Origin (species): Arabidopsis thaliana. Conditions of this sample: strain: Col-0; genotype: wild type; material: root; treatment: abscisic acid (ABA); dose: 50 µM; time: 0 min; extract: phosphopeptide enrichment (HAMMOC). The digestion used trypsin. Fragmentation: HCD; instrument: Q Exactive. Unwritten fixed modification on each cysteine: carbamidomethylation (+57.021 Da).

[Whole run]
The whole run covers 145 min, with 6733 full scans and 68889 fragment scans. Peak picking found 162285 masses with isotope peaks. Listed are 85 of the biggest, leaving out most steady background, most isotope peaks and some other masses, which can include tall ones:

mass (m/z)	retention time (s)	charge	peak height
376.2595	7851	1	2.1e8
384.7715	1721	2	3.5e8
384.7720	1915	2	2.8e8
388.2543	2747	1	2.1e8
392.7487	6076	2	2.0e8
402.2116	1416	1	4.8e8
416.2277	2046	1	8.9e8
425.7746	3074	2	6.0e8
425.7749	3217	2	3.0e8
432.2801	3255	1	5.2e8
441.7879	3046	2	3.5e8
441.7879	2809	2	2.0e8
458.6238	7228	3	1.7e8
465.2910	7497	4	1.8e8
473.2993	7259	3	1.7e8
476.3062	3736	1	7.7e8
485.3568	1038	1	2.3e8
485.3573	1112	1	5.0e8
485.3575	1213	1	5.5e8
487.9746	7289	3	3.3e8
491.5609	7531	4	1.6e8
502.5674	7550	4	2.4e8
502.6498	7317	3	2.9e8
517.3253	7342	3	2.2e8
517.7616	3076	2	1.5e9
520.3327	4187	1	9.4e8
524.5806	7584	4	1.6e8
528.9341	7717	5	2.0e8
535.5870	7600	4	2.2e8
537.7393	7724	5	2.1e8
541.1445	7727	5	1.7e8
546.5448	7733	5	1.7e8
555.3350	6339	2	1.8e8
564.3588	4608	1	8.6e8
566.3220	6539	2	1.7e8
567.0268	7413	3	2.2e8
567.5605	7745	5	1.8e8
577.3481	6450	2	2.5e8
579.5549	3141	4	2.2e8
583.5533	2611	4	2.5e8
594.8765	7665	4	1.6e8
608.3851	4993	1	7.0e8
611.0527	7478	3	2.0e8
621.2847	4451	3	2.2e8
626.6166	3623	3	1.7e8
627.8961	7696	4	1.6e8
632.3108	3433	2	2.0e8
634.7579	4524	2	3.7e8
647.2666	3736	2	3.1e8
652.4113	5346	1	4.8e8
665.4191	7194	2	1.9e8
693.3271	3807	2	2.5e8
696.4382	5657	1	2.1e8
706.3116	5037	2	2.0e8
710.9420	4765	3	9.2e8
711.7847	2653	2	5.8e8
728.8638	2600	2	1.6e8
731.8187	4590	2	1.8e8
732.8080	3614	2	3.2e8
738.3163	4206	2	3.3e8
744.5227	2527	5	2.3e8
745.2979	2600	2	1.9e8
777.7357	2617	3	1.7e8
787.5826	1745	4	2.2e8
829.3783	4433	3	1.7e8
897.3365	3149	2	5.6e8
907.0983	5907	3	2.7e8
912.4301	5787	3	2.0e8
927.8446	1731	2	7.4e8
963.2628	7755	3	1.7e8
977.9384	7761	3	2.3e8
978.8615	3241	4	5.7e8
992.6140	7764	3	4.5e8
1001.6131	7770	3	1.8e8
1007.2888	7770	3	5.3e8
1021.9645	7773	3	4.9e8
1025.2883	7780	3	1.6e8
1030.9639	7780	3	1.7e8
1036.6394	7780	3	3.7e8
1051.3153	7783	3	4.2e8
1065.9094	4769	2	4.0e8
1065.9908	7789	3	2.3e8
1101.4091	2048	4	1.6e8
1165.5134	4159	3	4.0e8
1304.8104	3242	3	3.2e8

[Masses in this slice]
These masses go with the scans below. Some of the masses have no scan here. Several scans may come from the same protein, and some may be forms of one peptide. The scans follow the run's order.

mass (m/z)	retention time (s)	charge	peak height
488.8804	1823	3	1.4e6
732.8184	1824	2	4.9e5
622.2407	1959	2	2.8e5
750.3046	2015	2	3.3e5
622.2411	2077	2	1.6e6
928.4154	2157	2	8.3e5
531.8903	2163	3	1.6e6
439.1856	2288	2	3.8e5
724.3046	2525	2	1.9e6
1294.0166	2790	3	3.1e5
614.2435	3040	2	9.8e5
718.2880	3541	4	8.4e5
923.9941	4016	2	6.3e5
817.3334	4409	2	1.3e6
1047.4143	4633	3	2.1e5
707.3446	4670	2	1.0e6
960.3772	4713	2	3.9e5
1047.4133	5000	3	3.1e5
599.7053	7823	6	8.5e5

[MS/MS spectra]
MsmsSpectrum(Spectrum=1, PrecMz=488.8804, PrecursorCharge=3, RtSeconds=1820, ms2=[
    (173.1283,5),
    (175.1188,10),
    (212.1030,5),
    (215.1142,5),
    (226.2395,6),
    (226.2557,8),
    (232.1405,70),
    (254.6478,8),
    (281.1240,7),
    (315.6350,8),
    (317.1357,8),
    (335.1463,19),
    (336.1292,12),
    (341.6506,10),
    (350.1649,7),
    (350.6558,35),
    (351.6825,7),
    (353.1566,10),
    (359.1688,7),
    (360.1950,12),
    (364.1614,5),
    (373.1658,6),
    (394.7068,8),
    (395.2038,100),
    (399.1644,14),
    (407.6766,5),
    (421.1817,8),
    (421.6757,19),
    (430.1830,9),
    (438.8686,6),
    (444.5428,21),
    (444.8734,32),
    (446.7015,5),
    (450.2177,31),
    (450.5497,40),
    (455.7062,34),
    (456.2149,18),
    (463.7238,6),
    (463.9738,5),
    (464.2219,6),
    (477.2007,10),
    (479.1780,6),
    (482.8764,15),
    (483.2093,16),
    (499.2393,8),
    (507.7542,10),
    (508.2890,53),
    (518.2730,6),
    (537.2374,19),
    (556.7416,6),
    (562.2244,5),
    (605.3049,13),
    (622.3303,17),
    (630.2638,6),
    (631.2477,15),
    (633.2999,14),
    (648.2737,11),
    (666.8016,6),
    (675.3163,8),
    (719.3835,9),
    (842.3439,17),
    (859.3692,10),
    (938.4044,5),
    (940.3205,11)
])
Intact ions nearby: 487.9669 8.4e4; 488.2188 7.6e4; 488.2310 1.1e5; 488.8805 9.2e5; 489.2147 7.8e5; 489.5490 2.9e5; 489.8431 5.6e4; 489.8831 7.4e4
Ranking:
- QSHPES[Phospho]PNLYGR (prob. 99%)
Explained peaks: 175.1188 -> y1 | 232.1405 -> y2 | 395.2038 -> y3 | 508.2890 -> y4 | 254.6478 -> y4++ | 622.3303 -> y5 | 719.3835 -> y6 | 360.1950 -> y6++ | 556.7416 -> y9++ | 353.1566 -> b3 | 479.1780 -> b8++ | 215.1142 -> y2-NH3 | 605.3049 -> y5-NH3 | 351.6825 -> y6-NH3++ | 394.7068 -> y7-H3PO4++ | 507.7542 -> y9-H3PO4++ | 335.1463 -> b3-H2O | 336.1292 -> b3-NH3 | 562.2244 -> b5-NH3 | 281.1240 -> b5-H2O++ | 648.2737 -> b6-H3PO4 | 373.1658 -> b7-H3PO4++ | 859.3692 -> b8-H3PO4 | 940.3205 -> b8-NH3 | 482.8764 -> precursor-H2O+++ | 483.2093 -> precursor-NH3+++ | 212.1030 -> internal-PN | 364.1614 -> internal-HPE

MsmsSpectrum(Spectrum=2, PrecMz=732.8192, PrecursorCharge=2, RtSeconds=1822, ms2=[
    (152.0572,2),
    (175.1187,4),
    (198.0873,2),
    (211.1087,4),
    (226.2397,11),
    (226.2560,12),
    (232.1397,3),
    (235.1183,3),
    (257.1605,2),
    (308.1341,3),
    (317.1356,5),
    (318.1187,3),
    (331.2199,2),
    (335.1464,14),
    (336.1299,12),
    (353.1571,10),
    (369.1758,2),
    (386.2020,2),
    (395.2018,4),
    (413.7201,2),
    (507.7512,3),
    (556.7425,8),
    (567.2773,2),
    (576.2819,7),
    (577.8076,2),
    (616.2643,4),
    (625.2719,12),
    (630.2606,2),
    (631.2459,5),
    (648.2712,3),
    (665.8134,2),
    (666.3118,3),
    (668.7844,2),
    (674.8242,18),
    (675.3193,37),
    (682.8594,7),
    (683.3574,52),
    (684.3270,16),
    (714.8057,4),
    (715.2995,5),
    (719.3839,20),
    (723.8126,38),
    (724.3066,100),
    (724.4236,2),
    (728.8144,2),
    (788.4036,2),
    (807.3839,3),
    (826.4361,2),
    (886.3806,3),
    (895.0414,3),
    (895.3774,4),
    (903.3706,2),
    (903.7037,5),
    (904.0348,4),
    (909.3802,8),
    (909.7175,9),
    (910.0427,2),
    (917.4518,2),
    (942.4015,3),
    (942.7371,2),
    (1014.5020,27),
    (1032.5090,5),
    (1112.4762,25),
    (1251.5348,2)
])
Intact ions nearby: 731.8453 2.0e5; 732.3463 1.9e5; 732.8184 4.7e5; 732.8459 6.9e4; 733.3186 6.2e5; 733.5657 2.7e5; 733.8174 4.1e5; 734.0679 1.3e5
Same neutral mass as scan 1, at another charge and at about the same time. Recurring here: that scan's b3, y1, y2, y3, y6 and y9++.
Ranking:
- QSHPES[Phospho]PNLYGR (prob. 99%)
Explained peaks: 175.1187 -> y1 | 232.1397 -> y2 | 395.2018 -> y3 | 719.3839 -> y6 | 886.3806 -> y7 | 1112.4762 -> y9 | 556.7425 -> y9++ | 625.2719 -> y10++ | 668.7844 -> y11++ | 353.1571 -> b3 | 788.4036 -> y7-H3PO4 | 917.4518 -> y8-H3PO4 | 1014.5020 -> y9-H3PO4 | 507.7512 -> y9-H3PO4++ | 576.2819 -> y10-H3PO4++ | 616.2643 -> y10-H2O++ | 198.0873 -> b2-H2O | 335.1464 -> b3-H2O | 336.1299 -> b3-NH3 | 648.2712 -> b6-H3PO4 | 723.8126 -> precursor-H2O++ | 724.3066 -> precursor-NH3++ | 235.1183 -> internal-HP

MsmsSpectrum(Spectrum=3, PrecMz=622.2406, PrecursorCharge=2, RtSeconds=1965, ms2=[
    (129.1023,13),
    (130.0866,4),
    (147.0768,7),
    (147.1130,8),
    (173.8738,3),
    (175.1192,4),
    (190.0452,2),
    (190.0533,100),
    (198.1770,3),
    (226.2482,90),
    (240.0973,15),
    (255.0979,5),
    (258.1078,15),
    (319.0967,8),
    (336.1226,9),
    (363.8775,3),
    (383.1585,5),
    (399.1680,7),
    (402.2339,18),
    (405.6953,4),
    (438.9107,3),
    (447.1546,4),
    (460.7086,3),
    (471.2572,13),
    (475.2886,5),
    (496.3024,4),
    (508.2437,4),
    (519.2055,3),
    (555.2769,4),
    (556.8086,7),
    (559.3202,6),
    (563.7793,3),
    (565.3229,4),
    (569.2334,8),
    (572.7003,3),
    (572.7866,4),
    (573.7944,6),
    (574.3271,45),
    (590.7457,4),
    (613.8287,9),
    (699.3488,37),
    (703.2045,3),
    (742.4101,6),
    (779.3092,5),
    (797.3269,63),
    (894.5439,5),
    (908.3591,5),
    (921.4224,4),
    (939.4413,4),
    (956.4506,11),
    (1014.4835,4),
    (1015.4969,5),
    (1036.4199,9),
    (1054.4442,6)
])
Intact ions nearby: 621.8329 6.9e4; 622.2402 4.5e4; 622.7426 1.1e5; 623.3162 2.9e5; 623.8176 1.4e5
Ranking:
- [Acetyl]-M[Oxidation]EQPMS[Phospho]PGTK (prob. 99%)
Explained peaks: 147.1130 -> y1 | 402.2339 -> y4 | 569.2334 -> y5 | 797.3269 -> y7 | 399.1680 -> y7++ | 190.0533 -> b1 | 319.0967 -> b2 | 447.1546 -> b3 | 129.1023 -> y1-H2O | 130.0866 -> y1-NH3 | 471.2572 -> y5-H3PO4 | 699.3488 -> y7-H3PO4 | 779.3092 -> y7-H2O | 908.3591 -> y8-NH3 | 956.4506 -> y9-H3PO4 | 1036.4199 -> y9-H2O | 519.2055 -> y9-NH3++ | 255.0979 -> b2-CH4SO | 383.1585 -> b3-CH4SO | 240.0973 -> internal-EQ-H2O | 258.1078 -> internal-EQ

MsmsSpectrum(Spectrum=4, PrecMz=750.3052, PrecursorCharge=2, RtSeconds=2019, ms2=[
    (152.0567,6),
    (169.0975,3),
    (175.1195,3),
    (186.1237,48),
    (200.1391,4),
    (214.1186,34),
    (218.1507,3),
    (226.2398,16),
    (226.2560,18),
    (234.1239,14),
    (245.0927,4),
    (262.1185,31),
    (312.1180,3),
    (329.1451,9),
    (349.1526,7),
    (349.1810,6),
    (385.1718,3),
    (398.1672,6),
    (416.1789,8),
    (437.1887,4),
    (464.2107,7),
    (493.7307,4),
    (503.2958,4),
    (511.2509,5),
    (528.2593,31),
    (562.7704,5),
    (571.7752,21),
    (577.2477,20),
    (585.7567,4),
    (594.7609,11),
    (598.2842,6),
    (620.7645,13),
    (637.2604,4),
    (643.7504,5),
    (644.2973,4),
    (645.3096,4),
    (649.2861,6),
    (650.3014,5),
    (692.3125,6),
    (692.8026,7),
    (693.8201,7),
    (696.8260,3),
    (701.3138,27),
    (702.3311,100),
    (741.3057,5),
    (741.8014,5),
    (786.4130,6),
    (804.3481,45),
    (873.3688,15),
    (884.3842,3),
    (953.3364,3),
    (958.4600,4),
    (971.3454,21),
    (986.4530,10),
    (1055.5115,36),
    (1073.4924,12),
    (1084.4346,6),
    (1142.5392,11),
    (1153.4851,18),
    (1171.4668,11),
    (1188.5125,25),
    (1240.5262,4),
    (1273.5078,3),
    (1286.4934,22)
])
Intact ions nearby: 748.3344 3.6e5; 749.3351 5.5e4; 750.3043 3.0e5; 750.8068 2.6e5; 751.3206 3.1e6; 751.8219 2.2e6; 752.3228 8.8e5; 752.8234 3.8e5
Ranking:
- NVDSLS[Phospho]PENDSSR (prob. 99%)
Explained peaks: 175.1195 -> y1 | 349.1810 -> y3 | 464.2107 -> y4 | 804.3481 -> y7 | 971.3454 -> y8 | 1084.4346 -> y9 | 1171.4668 -> y10 | 1286.4934 -> y11 | 643.7504 -> y11++ | 214.1186 -> b2 | 329.1451 -> b3 | 416.1789 -> b4 | 873.3688 -> y8-H3PO4 | 953.3364 -> y8-H2O | 437.1887 -> y8-H3PO4++ | 986.4530 -> y9-H3PO4 | 493.7307 -> y9-H3PO4++ | 1073.4924 -> y10-H3PO4 | 1188.5125 -> y11-H3PO4 | 594.7609 -> y11-H3PO4++ | 644.2973 -> y12-H3PO4++ | 312.1180 -> b3-NH3 | 398.1672 -> b4-H2O | 511.2509 -> b5-H2O | 598.2842 -> b6-H3PO4 | 186.1237 -> a2 | 701.3138 -> precursor-H3PO4++ | 741.3057 -> precursor-H2O++ | 741.8014 -> precursor-H2O++ 13C

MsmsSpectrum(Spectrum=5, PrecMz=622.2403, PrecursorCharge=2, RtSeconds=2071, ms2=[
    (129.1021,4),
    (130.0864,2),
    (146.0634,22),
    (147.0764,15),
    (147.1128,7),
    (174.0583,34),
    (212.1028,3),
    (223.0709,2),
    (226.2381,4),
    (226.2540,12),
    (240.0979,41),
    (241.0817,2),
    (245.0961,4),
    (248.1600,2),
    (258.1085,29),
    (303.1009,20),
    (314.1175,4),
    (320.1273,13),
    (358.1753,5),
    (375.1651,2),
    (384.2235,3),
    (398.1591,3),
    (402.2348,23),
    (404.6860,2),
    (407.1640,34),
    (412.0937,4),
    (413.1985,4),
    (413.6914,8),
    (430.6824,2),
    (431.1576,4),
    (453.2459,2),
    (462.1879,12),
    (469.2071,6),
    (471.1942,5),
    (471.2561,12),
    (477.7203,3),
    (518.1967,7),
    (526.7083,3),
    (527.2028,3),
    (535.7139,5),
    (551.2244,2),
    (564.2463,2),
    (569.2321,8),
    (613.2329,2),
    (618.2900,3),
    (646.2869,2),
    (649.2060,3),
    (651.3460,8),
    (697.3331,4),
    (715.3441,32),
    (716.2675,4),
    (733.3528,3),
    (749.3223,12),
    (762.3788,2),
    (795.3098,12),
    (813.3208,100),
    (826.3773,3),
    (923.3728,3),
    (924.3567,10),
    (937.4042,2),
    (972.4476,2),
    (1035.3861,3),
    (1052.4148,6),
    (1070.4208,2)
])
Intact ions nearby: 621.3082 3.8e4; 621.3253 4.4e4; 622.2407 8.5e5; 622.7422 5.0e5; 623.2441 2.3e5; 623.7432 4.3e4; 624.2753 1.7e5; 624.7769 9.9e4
Same precursor as scan 3, but 2 min later. A modification may sit on another residue here, which would move the fragments between the two sites. The peaks in common include that scan's y1, y4 and y5.
Ranking:
- [Acetyl]-MEQPM[Oxidation]S[Phospho]PGTK (prob. 99%)
Explained peaks: 147.1128 -> y1 | 248.1600 -> y2 | 402.2348 -> y4 | 569.2321 -> y5 | 716.2675 -> y6 | 813.3208 -> y7 | 407.1640 -> y7++ | 471.1942 -> y8++ | 1070.4208 -> y9 | 535.7139 -> y9++ | 174.0583 -> b1 | 303.1009 -> b2 | 431.1576 -> b3 | 129.1021 -> y1-H2O | 130.0864 -> y1-NH3 | 384.2235 -> y4-H2O | 471.2561 -> y5-H3PO4 | 551.2244 -> y5-H2O | 618.2900 -> y6-H3PO4 | 715.3441 -> y7-H3PO4 | 749.3223 -> y7-CH4SO | 795.3098 -> y7-H2O | 358.1753 -> y7-H3PO4++ | 375.1651 -> y7-CH4SO++ | 398.1591 -> y7-H2O++ | 923.3728 -> y8-H2O | 924.3567 -> y8-NH3 | 462.1879 -> y8-H2O++ | 972.4476 -> y9-H3PO4 | 1052.4148 -> y9-H2O | 526.7083 -> y9-H2O++ | 527.2028 -> y9-NH3++ | 146.0634 -> a1 | 613.2329 -> precursor-H2O++ | 240.0979 -> internal-EQ-H2O | 245.0961 -> internal-PM[Oxidation] | 258.1085 -> internal-EQ | 412.0937 -> internal-PM[Oxidation]S[Phospho]

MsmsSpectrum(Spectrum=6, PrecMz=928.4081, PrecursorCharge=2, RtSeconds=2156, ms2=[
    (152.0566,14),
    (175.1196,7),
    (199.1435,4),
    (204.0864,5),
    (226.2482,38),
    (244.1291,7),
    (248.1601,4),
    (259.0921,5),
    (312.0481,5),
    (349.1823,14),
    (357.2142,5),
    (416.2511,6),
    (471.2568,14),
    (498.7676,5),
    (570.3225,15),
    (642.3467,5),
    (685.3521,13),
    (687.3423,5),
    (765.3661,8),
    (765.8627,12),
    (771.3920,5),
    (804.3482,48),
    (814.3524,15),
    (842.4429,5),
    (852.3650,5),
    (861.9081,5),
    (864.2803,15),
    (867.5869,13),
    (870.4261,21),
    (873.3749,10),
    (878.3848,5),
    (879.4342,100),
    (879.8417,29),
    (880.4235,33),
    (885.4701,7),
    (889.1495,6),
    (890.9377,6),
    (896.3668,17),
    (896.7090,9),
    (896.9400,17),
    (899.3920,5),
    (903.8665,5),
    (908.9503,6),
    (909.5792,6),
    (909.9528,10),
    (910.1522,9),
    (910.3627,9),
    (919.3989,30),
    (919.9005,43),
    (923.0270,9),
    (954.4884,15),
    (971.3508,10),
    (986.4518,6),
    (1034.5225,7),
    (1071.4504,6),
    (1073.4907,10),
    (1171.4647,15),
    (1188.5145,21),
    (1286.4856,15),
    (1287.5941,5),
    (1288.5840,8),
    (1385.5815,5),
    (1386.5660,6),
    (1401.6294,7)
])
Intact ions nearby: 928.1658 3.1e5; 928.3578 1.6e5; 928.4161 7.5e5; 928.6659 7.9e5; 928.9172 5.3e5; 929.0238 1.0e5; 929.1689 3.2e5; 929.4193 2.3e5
Against scan 4, this peptide measures about 356.21 Da heavier. The peaks in common include that scan's y1, y3, y7, y8, y10 and y11. Moved by the same mass: that scan's b2 to 570.3225 (b5 here), b3 to 685.3521 (b6 here).
Ranking:
- IDKNVDSLS[Phospho]PENDSSR (prob. 99%)
Explained peaks: 175.1196 -> y1 | 349.1823 -> y3 | 804.3482 -> y7 | 971.3508 -> y8 | 1171.4647 -> y10 | 1286.4856 -> y11 | 814.3524 -> y14++ | 357.2142 -> b3 | 471.2568 -> b4 | 570.3225 -> b5 | 685.3521 -> b6 | 885.4701 -> b8 | 873.3749 -> y8-H3PO4 | 986.4518 -> y9-H3PO4 | 1073.4907 -> y10-H3PO4 | 1188.5145 -> y11-H3PO4 | 1287.5941 -> y12-H3PO4 | 1401.6294 -> y13-H3PO4 | 765.3661 -> y14-H3PO4++ | 954.4884 -> b9-H3PO4 | 919.3989 -> precursor-H2O++ | 919.9005 -> precursor-NH3++ | 244.1291 -> internal-DK | 765.8627 -> y14-H3PO4++ 13C

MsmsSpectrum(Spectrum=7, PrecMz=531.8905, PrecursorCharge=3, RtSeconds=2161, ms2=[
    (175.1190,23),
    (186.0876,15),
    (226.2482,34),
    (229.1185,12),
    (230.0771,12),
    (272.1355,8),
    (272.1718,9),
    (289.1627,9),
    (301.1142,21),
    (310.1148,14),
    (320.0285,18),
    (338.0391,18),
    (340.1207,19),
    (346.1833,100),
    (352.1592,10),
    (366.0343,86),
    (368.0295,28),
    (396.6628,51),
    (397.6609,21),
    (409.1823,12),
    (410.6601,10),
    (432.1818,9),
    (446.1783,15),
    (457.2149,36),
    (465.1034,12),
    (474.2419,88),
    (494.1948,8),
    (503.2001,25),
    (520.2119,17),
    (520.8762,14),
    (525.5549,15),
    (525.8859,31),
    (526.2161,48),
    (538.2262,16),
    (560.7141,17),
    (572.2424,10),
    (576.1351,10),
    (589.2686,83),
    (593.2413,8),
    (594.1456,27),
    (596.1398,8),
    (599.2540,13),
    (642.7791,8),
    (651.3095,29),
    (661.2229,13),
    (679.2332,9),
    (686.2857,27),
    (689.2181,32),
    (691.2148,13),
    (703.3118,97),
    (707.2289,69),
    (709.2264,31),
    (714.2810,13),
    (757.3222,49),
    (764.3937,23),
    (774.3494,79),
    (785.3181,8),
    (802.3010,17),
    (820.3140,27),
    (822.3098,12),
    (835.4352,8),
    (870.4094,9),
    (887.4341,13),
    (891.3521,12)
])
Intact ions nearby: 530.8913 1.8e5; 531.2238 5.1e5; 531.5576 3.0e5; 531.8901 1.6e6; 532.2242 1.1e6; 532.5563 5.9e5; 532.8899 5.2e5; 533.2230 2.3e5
Ranking:
- TVEGRCAVGDY[Phospho]MR (prob. 75%)
Explained peaks: 175.1190 -> y1 | 820.3140 -> y6 | 410.6601 -> y6++ | 891.3521 -> y7 | 446.1783 -> y7++ | 703.3118 -> b6 | 352.1592 -> b6++ | 774.3494 -> b7 | 802.3010 -> y6-H2O | 686.2857 -> b6-NH3 | 757.3222 -> b7-NH3 | 457.2149 -> b9-NH3++ | 525.8859 -> precursor-H2O+++ | 526.2161 -> precursor-NH3+++

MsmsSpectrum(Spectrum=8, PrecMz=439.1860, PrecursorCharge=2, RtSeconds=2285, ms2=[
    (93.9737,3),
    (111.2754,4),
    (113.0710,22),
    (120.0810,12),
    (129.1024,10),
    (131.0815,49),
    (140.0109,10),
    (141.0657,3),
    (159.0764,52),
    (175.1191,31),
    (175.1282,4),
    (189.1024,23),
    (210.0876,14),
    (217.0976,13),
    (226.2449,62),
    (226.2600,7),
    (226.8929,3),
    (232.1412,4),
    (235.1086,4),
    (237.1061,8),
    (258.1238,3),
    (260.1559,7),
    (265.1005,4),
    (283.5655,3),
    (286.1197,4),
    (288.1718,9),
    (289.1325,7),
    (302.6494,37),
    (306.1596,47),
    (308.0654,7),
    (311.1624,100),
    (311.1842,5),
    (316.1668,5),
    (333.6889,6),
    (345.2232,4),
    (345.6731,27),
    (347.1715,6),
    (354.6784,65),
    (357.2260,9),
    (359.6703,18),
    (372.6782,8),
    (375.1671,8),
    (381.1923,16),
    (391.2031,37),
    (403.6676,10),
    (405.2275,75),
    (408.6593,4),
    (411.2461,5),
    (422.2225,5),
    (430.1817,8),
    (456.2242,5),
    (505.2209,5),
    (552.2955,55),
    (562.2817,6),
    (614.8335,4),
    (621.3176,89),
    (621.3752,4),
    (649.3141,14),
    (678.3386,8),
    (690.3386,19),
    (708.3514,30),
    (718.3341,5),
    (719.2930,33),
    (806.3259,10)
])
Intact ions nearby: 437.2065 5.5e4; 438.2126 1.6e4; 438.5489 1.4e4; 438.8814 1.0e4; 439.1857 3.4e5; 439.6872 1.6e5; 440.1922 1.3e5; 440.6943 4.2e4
Ranking:
- ASS[Phospho]FVMR (prob. 99%)
Explained peaks: 175.1191 -> y1 | 306.1596 -> y2 | 405.2275 -> y3 | 552.2955 -> y4 | 719.2930 -> y5 | 806.3259 -> y6 | 403.6676 -> y6++ | 159.0764 -> b2 | 289.1325 -> y2-NH3 | 621.3176 -> y5-H3PO4 | 311.1624 -> y5-H3PO4++ | 708.3514 -> y6-H3PO4 | 354.6784 -> y6-H3PO4++ | 141.0657 -> b2-H2O | 308.0654 -> b3-H2O | 375.1671 -> b4-H3PO4 | 131.0815 -> a2 | 430.1817 -> precursor-H2O++ | 120.0810 -> immonium F

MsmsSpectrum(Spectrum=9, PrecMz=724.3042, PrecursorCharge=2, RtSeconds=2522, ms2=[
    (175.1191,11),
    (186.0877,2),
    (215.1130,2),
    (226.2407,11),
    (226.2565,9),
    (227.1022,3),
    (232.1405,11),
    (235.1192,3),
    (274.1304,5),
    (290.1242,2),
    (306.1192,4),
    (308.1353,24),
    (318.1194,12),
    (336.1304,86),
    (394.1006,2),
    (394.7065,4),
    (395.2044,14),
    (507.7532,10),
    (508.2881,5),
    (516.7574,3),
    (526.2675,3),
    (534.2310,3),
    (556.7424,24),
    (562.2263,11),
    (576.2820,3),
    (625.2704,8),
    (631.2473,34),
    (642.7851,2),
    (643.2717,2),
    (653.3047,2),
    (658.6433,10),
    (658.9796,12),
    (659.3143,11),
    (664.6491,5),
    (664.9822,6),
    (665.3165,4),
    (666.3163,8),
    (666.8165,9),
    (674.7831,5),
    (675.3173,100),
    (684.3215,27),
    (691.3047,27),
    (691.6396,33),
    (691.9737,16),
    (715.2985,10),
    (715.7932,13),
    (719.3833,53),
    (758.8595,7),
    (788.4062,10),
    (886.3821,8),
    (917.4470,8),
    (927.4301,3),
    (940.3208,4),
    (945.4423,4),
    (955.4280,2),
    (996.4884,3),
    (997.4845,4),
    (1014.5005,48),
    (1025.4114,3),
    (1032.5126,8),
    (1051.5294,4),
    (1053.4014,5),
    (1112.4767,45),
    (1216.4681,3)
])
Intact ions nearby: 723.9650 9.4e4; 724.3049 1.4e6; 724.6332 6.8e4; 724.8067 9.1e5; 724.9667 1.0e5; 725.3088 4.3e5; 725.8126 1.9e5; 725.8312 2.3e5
Compared with scan 1, this peptide measures about 17.03 Da lighter. The peaks in common include that scan's y1, y2, y3, y4, y6 and y9++. Shifted by that mass: that scan's b3 to 336.1304.
Ranking:
- [Gln->pyro-Glu]-QSHPES[Phospho]PNLYGR (prob. 99%)
Explained peaks: 175.1191 -> y1 | 232.1405 -> y2 | 395.2044 -> y3 | 508.2881 -> y4 | 719.3833 -> y6 | 886.3821 -> y7 | 1112.4767 -> y9 | 556.7424 -> y9++ | 625.2704 -> y10++ | 336.1304 -> b3 | 562.2263 -> b5 | 940.3208 -> b8 | 1053.4014 -> b9 | 1216.4681 -> b10 | 215.1130 -> y2-NH3 | 788.4062 -> y7-H3PO4 | 394.7065 -> y7-H3PO4++ | 917.4470 -> y8-H3PO4 | 1014.5005 -> y9-H3PO4 | 507.7532 -> y9-H3PO4++ | 576.2820 -> y10-H3PO4++ | 318.1194 -> b3-H2O | 631.2473 -> b6-H3PO4 | 955.4280 -> b9-H3PO4 | 308.1353 -> a3 | 534.2310 -> a5 | 1025.4114 -> a9 | 675.3173 -> precursor-H3PO4++ | 715.2985 -> precursor-H2O++ | 715.7932 -> precursor-NH3++ | 227.1022 -> internal-PE | 235.1192 -> internal-HP | 394.1006 -> internal-PES[Phospho]

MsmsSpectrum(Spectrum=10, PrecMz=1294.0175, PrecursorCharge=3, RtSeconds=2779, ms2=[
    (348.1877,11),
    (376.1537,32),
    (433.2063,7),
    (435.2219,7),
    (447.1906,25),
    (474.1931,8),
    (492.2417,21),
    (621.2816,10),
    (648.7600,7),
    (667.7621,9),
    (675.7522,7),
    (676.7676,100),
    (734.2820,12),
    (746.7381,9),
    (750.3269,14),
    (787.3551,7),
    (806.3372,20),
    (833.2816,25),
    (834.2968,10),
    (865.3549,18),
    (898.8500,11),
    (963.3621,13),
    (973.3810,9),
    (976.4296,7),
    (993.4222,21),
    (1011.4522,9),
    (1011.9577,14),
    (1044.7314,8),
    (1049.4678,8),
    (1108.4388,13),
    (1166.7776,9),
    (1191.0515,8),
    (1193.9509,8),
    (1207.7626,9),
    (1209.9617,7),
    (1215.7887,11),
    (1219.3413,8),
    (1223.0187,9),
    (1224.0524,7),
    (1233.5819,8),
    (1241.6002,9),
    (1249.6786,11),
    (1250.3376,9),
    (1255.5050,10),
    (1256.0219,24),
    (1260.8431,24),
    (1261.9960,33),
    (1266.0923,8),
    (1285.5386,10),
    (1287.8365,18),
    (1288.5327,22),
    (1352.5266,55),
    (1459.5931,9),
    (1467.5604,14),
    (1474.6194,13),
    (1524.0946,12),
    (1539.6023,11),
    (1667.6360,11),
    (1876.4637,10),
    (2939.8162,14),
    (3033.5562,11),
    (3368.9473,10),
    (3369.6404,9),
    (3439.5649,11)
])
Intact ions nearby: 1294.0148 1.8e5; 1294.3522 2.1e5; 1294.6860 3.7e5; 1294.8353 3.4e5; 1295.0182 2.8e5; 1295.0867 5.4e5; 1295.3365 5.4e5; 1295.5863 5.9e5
Ranking: no peptide assigned

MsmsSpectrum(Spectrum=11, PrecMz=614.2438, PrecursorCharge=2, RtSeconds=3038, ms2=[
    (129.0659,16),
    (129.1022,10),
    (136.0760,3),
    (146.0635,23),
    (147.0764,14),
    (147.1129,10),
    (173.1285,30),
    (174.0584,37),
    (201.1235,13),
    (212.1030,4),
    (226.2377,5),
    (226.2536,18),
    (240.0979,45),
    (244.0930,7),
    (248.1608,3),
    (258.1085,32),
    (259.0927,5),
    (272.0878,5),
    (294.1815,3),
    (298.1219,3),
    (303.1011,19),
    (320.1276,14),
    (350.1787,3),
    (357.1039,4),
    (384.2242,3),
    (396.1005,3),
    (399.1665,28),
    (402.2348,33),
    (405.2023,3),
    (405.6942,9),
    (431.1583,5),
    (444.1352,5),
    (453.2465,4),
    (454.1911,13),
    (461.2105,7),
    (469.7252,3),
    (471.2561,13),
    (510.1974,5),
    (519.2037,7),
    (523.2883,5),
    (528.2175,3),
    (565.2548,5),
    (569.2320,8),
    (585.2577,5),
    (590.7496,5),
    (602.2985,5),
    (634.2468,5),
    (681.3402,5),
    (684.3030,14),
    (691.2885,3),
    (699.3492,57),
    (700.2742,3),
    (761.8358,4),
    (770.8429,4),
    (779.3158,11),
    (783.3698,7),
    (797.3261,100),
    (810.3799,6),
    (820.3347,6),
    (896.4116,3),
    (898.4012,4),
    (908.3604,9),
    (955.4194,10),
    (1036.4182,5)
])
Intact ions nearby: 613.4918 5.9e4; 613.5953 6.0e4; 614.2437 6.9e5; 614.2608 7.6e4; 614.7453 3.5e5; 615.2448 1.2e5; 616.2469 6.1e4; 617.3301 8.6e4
Against scan 5, this peptide measures about 15.99 Da lighter. The peaks in common include scan 5's b1, b2, b3, y1, y2, y4 and y5. Shifted by that mass, divided by the ion's charge: that scan's y6 to 700.2742, y7 to 797.3261, y7++ to 399.1665.
Ranking:
- [Acetyl]-MEQPMS[Phospho]PGTK (prob. 99%)
Explained peaks: 147.1129 -> y1 | 248.1608 -> y2 | 402.2348 -> y4 | 569.2320 -> y5 | 700.2742 -> y6 | 797.3261 -> y7 | 399.1665 -> y7++ | 174.0584 -> b1 | 303.1011 -> b2 | 431.1583 -> b3 | 528.2175 -> b4 | 129.1022 -> y1-H2O | 384.2242 -> y4-H2O | 471.2561 -> y5-H3PO4 | 602.2985 -> y6-H3PO4 | 699.3492 -> y7-H3PO4 | 779.3158 -> y7-H2O | 350.1787 -> y7-H3PO4++ | 908.3604 -> y8-NH3 | 454.1911 -> y8-H2O++ | 1036.4182 -> y9-H2O | 519.2037 -> y9-NH3++ | 510.1974 -> b4-H2O | 146.0635 -> a1 | 565.2548 -> precursor-H3PO4++ | 240.0979 -> internal-EQ-H2O | 258.1085 -> internal-EQ | 396.1005 -> internal-PMS[Phospho]

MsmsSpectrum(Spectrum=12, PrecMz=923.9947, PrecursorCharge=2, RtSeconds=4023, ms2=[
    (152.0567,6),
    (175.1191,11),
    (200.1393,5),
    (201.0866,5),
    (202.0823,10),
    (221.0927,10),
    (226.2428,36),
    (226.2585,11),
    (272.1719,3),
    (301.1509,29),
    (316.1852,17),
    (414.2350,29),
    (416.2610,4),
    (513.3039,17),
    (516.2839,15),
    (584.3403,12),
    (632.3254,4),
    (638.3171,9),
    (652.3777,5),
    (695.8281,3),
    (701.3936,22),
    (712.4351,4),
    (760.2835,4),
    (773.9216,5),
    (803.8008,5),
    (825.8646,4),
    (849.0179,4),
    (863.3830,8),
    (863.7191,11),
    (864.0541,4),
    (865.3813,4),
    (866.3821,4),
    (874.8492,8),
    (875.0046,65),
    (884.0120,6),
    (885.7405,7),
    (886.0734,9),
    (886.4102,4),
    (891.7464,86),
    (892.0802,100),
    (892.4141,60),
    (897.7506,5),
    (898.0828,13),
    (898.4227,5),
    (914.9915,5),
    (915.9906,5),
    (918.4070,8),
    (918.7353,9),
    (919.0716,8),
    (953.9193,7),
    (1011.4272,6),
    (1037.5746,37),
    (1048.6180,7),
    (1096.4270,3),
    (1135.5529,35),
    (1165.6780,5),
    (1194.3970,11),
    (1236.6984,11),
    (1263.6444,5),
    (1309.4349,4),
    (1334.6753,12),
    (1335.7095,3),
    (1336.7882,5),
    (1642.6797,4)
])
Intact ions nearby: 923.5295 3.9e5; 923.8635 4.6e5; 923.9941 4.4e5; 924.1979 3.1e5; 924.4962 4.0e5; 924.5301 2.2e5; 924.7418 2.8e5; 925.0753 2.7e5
Ranking:
- SNVLVAKPVAS[Phospho]PTSAGIR (prob. 99%)
Explained peaks: 175.1191 -> y1 | 416.2610 -> y4 | 701.3936 -> y7 | 1135.5529 -> y11 | 1263.6444 -> y12 | 632.3254 -> y12++ | 1334.6753 -> y13 | 773.9216 -> y15++ | 202.0823 -> b2 | 301.1509 -> b3 | 414.2350 -> b4 | 513.3039 -> b5 | 584.3403 -> b6 | 712.4351 -> b7 | 1037.5746 -> y11-H3PO4 | 1165.6780 -> y12-H3PO4 | 1236.6984 -> y13-H3PO4 | 1048.6180 -> b11-H3PO4 | 875.0046 -> precursor-H3PO4++ | 914.9915 -> precursor-H2O++

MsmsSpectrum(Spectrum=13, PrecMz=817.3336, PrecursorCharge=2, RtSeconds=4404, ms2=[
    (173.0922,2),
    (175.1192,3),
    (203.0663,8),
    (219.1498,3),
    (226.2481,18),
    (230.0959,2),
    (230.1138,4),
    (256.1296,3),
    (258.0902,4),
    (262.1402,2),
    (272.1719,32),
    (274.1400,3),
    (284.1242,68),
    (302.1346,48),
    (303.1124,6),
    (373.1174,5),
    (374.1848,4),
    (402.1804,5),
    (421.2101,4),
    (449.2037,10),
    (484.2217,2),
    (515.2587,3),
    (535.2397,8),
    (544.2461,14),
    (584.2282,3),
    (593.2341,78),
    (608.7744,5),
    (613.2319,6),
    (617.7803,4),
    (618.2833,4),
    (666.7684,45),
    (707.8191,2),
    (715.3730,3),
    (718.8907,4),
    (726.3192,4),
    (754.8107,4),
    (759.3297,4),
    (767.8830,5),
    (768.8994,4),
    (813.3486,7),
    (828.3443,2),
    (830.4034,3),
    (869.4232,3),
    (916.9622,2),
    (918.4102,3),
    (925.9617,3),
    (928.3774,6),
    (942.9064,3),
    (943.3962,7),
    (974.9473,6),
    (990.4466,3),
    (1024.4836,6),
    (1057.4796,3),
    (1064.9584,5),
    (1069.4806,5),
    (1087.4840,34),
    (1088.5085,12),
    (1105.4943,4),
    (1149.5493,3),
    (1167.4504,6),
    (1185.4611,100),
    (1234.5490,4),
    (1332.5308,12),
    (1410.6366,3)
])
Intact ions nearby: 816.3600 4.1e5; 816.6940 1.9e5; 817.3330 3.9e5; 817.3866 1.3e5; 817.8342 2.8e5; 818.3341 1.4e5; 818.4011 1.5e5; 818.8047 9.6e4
Ranking:
- DSVFPCDSLSSS[Phospho]PR (prob. 75%)
- DSVFPCDSLS[Phospho]SSPR (prob. 10%)
- DSVFPCDSLSS[Phospho]SPR (prob. 10%)
Explained peaks (first sequence): 175.1192 -> y1 | 272.1719 -> y2 | 613.2319 -> y5 | 726.3192 -> y6 | 813.3486 -> y7 | 928.3774 -> y8 | 1185.4611 -> y10 | 593.2341 -> y10++ | 1332.5308 -> y11 | 666.7684 -> y11++ | 203.0663 -> b2 | 302.1346 -> b3 | 449.2037 -> b4 | 515.2587 -> y5-H3PO4 | 715.3730 -> y7-H3PO4 | 830.4034 -> y8-H3PO4 | 1087.4840 -> y10-H3PO4 | 1167.4504 -> y10-H2O | 544.2461 -> y10-H3PO4++ | 584.2282 -> y10-H2O++ | 1234.5490 -> y11-H3PO4 | 617.7803 -> y11-H3PO4++ | 284.1242 -> b3-H2O | 274.1400 -> a3 | 421.2101 -> a4 | 230.0959 -> internal-PC-CO | 258.0902 -> internal-PC | 373.1174 -> internal-PCD | 618.2833 -> y11-H3PO4++ 13C

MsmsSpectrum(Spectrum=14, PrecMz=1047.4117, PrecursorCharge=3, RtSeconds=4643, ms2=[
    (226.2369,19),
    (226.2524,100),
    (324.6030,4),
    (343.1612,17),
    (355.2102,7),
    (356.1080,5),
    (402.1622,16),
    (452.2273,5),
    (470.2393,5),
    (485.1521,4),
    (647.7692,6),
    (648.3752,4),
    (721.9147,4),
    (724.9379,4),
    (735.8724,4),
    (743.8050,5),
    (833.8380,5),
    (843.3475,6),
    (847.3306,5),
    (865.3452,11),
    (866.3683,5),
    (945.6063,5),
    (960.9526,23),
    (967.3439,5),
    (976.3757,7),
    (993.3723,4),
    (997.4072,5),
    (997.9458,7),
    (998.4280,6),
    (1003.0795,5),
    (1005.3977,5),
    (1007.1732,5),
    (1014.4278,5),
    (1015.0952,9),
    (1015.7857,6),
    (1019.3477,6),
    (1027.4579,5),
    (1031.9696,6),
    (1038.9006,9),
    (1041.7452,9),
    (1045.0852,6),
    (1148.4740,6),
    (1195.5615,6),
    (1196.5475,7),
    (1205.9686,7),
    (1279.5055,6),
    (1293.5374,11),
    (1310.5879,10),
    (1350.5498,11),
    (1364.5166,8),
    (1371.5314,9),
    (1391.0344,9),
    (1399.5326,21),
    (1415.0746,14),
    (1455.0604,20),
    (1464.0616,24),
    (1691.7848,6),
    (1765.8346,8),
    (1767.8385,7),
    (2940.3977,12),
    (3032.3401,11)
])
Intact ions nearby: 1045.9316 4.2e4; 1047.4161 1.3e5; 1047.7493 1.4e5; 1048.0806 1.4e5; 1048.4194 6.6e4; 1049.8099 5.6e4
Ranking:
- NVEGSNEDEEEEIEEDGEEIS[Phospho]EVDHAK (prob. 90%)
Explained peaks: 355.2102 -> y3 | 470.2393 -> y4 | 865.3452 -> y7 | 1293.5374 -> y11 | 833.8380 -> y14++ | 1205.9686 -> y20++ | 1399.5326 -> y24++ | 1464.0616 -> y25++ | 976.3757 -> y25+++ | 343.1612 -> b3 | 452.2273 -> y4-H2O | 847.3306 -> y7-H2O | 1195.5615 -> y11-H3PO4 | 1310.5879 -> y12-H3PO4 | 1350.5498 -> y24-H3PO4++ | 1391.0344 -> y24-NH3++ | 1415.0746 -> y25-H3PO4++ | 1455.0604 -> y25-H2O++ | 1041.7452 -> precursor-NH3+++

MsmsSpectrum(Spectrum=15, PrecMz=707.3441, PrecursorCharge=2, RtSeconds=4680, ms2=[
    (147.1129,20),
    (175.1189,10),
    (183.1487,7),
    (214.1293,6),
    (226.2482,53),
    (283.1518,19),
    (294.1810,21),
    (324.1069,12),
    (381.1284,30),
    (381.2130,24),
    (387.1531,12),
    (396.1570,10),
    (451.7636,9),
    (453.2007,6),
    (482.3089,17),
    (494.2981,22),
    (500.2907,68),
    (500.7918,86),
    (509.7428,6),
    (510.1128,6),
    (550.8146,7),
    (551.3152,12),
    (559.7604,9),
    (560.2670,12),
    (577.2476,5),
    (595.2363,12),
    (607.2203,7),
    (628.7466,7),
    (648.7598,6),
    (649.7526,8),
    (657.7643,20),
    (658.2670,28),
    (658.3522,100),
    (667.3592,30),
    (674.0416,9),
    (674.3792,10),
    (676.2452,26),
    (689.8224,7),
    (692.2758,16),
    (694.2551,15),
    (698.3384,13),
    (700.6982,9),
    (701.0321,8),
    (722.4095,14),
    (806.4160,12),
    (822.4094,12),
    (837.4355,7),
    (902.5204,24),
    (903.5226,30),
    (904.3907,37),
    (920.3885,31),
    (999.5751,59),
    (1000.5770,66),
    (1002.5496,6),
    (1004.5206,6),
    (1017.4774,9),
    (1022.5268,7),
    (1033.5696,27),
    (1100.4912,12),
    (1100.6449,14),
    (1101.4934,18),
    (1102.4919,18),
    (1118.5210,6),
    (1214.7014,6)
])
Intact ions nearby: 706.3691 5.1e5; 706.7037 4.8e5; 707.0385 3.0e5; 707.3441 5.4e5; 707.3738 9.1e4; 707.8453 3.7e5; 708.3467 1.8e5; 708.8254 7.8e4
Ranking:
- GRS[Phospho]PVDLDISFK (prob. 99%)
Explained peaks: 147.1129 -> y1 | 294.1810 -> y2 | 381.2130 -> y3 | 494.2981 -> y4 | 722.4095 -> y6 | 837.4355 -> y7 | 214.1293 -> b2 | 381.1284 -> b3 | 577.2476 -> b5 | 692.2758 -> b6 | 920.3885 -> b8 | 283.1518 -> b3-H3PO4 | 822.4094 -> b8-H3PO4 | 1022.5268 -> b10-H3PO4 | 1102.4919 -> b10-H2O | 658.3522 -> precursor-H3PO4++ | 698.3384 -> precursor-H2O++

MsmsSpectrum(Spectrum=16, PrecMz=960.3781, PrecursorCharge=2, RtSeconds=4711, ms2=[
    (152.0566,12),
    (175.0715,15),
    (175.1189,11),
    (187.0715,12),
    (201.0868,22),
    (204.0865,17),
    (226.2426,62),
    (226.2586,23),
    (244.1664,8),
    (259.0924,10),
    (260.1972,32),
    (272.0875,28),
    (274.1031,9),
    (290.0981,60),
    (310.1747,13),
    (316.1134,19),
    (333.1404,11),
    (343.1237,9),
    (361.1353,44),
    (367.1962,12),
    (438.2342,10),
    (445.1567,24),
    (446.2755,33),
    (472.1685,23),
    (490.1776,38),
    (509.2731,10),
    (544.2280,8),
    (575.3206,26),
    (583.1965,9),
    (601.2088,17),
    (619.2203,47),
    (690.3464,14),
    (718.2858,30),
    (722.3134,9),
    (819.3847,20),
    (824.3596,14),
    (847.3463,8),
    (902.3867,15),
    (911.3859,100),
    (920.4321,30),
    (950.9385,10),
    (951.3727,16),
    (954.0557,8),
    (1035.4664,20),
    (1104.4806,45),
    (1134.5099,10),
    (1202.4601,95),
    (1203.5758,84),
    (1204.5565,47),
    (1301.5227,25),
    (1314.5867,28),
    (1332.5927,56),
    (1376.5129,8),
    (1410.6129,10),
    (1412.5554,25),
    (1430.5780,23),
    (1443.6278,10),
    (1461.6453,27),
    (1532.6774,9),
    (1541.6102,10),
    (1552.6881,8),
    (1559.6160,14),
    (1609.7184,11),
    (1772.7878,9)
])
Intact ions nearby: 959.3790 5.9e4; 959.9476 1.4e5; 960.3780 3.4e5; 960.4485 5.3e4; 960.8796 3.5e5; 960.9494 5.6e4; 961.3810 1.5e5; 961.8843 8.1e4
Ranking:
- SSDAEEVS[Phospho]DTEDEWLK (prob. 99%)
Explained peaks: 260.1972 -> y2 | 446.2755 -> y3 | 575.3206 -> y4 | 690.3464 -> y5 | 819.3847 -> y6 | 920.4321 -> y7 | 1035.4664 -> y8 | 1202.4601 -> y9 | 1301.5227 -> y10 | 1430.5780 -> y11 | 1559.6160 -> y12 | 175.0715 -> b2 | 290.0981 -> b3 | 361.1353 -> b4 | 490.1776 -> b5 | 619.2203 -> b6 | 718.2858 -> b7 | 1104.4806 -> y9-H3PO4 | 1332.5927 -> y11-H3PO4 | 1412.5554 -> y11-H2O | 1461.6453 -> y12-H3PO4 | 1541.6102 -> y12-H2O | 1532.6774 -> y13-H3PO4 | 824.3596 -> y14-H3PO4++ | 272.0875 -> b3-H2O | 343.1237 -> b4-H2O | 472.1685 -> b5-H2O | 601.2088 -> b6-H2O | 333.1404 -> a4 | 911.3859 -> precursor-H3PO4++ | 951.3727 -> precursor-H2O++ | 187.0715 -> internal-DA | 201.0868 -> internal-AE | 259.0924 -> internal-EE | 274.1031 -> internal-SDA | 316.1134 -> internal-DAE | 445.1567 -> internal-DAEE

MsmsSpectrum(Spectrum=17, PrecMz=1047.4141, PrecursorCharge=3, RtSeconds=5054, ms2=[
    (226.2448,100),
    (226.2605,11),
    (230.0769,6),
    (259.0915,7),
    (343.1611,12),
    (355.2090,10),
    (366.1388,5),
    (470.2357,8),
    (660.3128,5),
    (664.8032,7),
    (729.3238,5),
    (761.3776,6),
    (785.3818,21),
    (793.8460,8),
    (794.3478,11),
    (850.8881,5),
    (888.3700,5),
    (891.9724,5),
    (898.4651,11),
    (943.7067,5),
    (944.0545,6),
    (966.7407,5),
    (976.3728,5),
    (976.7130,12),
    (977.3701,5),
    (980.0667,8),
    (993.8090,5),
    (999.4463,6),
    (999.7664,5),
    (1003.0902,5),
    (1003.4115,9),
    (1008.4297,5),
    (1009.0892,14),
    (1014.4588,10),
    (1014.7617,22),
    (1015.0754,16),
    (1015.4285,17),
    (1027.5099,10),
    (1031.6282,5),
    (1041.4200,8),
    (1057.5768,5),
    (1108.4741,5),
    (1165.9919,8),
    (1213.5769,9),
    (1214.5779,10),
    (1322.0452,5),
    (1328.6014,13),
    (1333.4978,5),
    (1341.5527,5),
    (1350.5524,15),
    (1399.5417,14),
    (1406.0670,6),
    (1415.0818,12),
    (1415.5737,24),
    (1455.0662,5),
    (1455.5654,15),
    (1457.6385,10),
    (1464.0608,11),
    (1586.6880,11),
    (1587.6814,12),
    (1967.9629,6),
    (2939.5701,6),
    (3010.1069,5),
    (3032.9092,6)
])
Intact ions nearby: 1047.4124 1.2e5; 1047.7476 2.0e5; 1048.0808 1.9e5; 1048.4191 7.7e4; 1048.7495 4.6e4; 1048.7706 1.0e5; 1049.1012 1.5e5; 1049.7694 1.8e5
Same precursor as scan 14, but 7 min later. A modification may sit on another residue here, which would move the fragments between the two sites. Recurring here: scan 14's b3, y3, y4, y24++, y25++ and y25+++.
Ranking:
- NVEGS[Phospho]NEDEEEEIEEDGEEISEVDHAK (prob. 99%)
Explained peaks: 355.2090 -> y3 | 470.2357 -> y4 | 785.3818 -> y7 | 898.4651 -> y8 | 1027.5099 -> y9 | 1213.5769 -> y11 | 1328.6014 -> y12 | 664.8032 -> y12++ | 1457.6385 -> y13 | 729.3238 -> y13++ | 1586.6880 -> y14 | 793.8460 -> y14++ | 1108.4741 -> y19++ | 1165.9919 -> y20++ | 1399.5417 -> y24++ | 1464.0608 -> y25++ | 976.3728 -> y25+++ | 343.1611 -> b3 | 1322.0452 -> y23-H3PO4++ | 1350.5524 -> y24-H3PO4++ | 1415.0818 -> y25-H3PO4++ | 1455.0662 -> y25-H2O++ | 1014.7617 -> precursor-H3PO4+++ | 1041.4200 -> precursor-H2O+++ | 794.3478 -> y14++ 13C | 976.7130 -> y25+++ 13C | 1214.5779 -> y11 13C | 1415.5737 -> y25-H3PO4++ 13C | 1455.5654 -> y25-H2O++ 13C | 1587.6814 -> y14 13C

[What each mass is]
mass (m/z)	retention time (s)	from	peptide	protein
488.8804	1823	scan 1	QSHPES[Phospho]PNLYGR	At1g21580
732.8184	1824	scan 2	QSHPES[Phospho]PNLYGR	At1g21580
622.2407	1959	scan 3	[Acetyl]-M[Oxidation]EQPMS[Phospho]PGTK	ASCH domain-containing protein (A0A654F3P9)
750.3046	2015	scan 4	NVDSLS[Phospho]PENDSSR	At1g21580
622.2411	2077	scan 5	[Acetyl]-MEQPM[Oxidation]S[Phospho]PGTK	ASCH domain-containing protein (A0A654F3P9)
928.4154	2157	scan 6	IDKNVDSLS[Phospho]PENDSSR	At1g21580
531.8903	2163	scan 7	TVEGRCAVGDY[Phospho]MR (uncertain)	ASCH domain-containing protein (A0A654F3P9), if the peptide is right
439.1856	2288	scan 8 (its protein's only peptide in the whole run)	ASS[Phospho]FVMR	SYP123 (rests on one peptide)
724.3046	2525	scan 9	[Gln->pyro-Glu]-QSHPES[Phospho]PNLYGR	At1g21580
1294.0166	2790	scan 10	no label	-
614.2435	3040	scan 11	[Acetyl]-MEQPMS[Phospho]PGTK	ASCH domain-containing protein (A0A654F3P9)
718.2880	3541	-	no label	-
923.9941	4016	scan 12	SNVLVAKPVAS[Phospho]PTSAGIR	At1g21580
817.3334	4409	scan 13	DSVFPCDSLSSS[Phospho]PR (site uncertain)	At1g21580
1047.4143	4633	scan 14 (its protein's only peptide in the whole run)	NVEGSNEDEEEEIEEDGEEIS[Phospho]EVDHAK	Uncharacterized protein AT4g18900 (O49405) (rests on one peptide)
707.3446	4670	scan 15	GRS[Phospho]PVDLDISFK	At1g21580
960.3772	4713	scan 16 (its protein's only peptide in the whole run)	SSDAEEVS[Phospho]DTEDEWLK	MNB8.2 (rests on one peptide)
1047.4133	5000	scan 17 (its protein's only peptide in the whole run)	NVEGS[Phospho]NEDEEEEIEEDGEEISEVDHAK	Uncharacterized protein AT4g18900 (O49405) (rests on one peptide)
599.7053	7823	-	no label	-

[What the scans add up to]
- Scans 1, 2, 4, 6, 9, 12, 13 and 15: 6 peptides of Uncharacterized protein At1g21580 (At1g21580, P0C945). These scans cover residues 42-53, 376-405, 700-715 and 1153-1166 of its 1696 residues.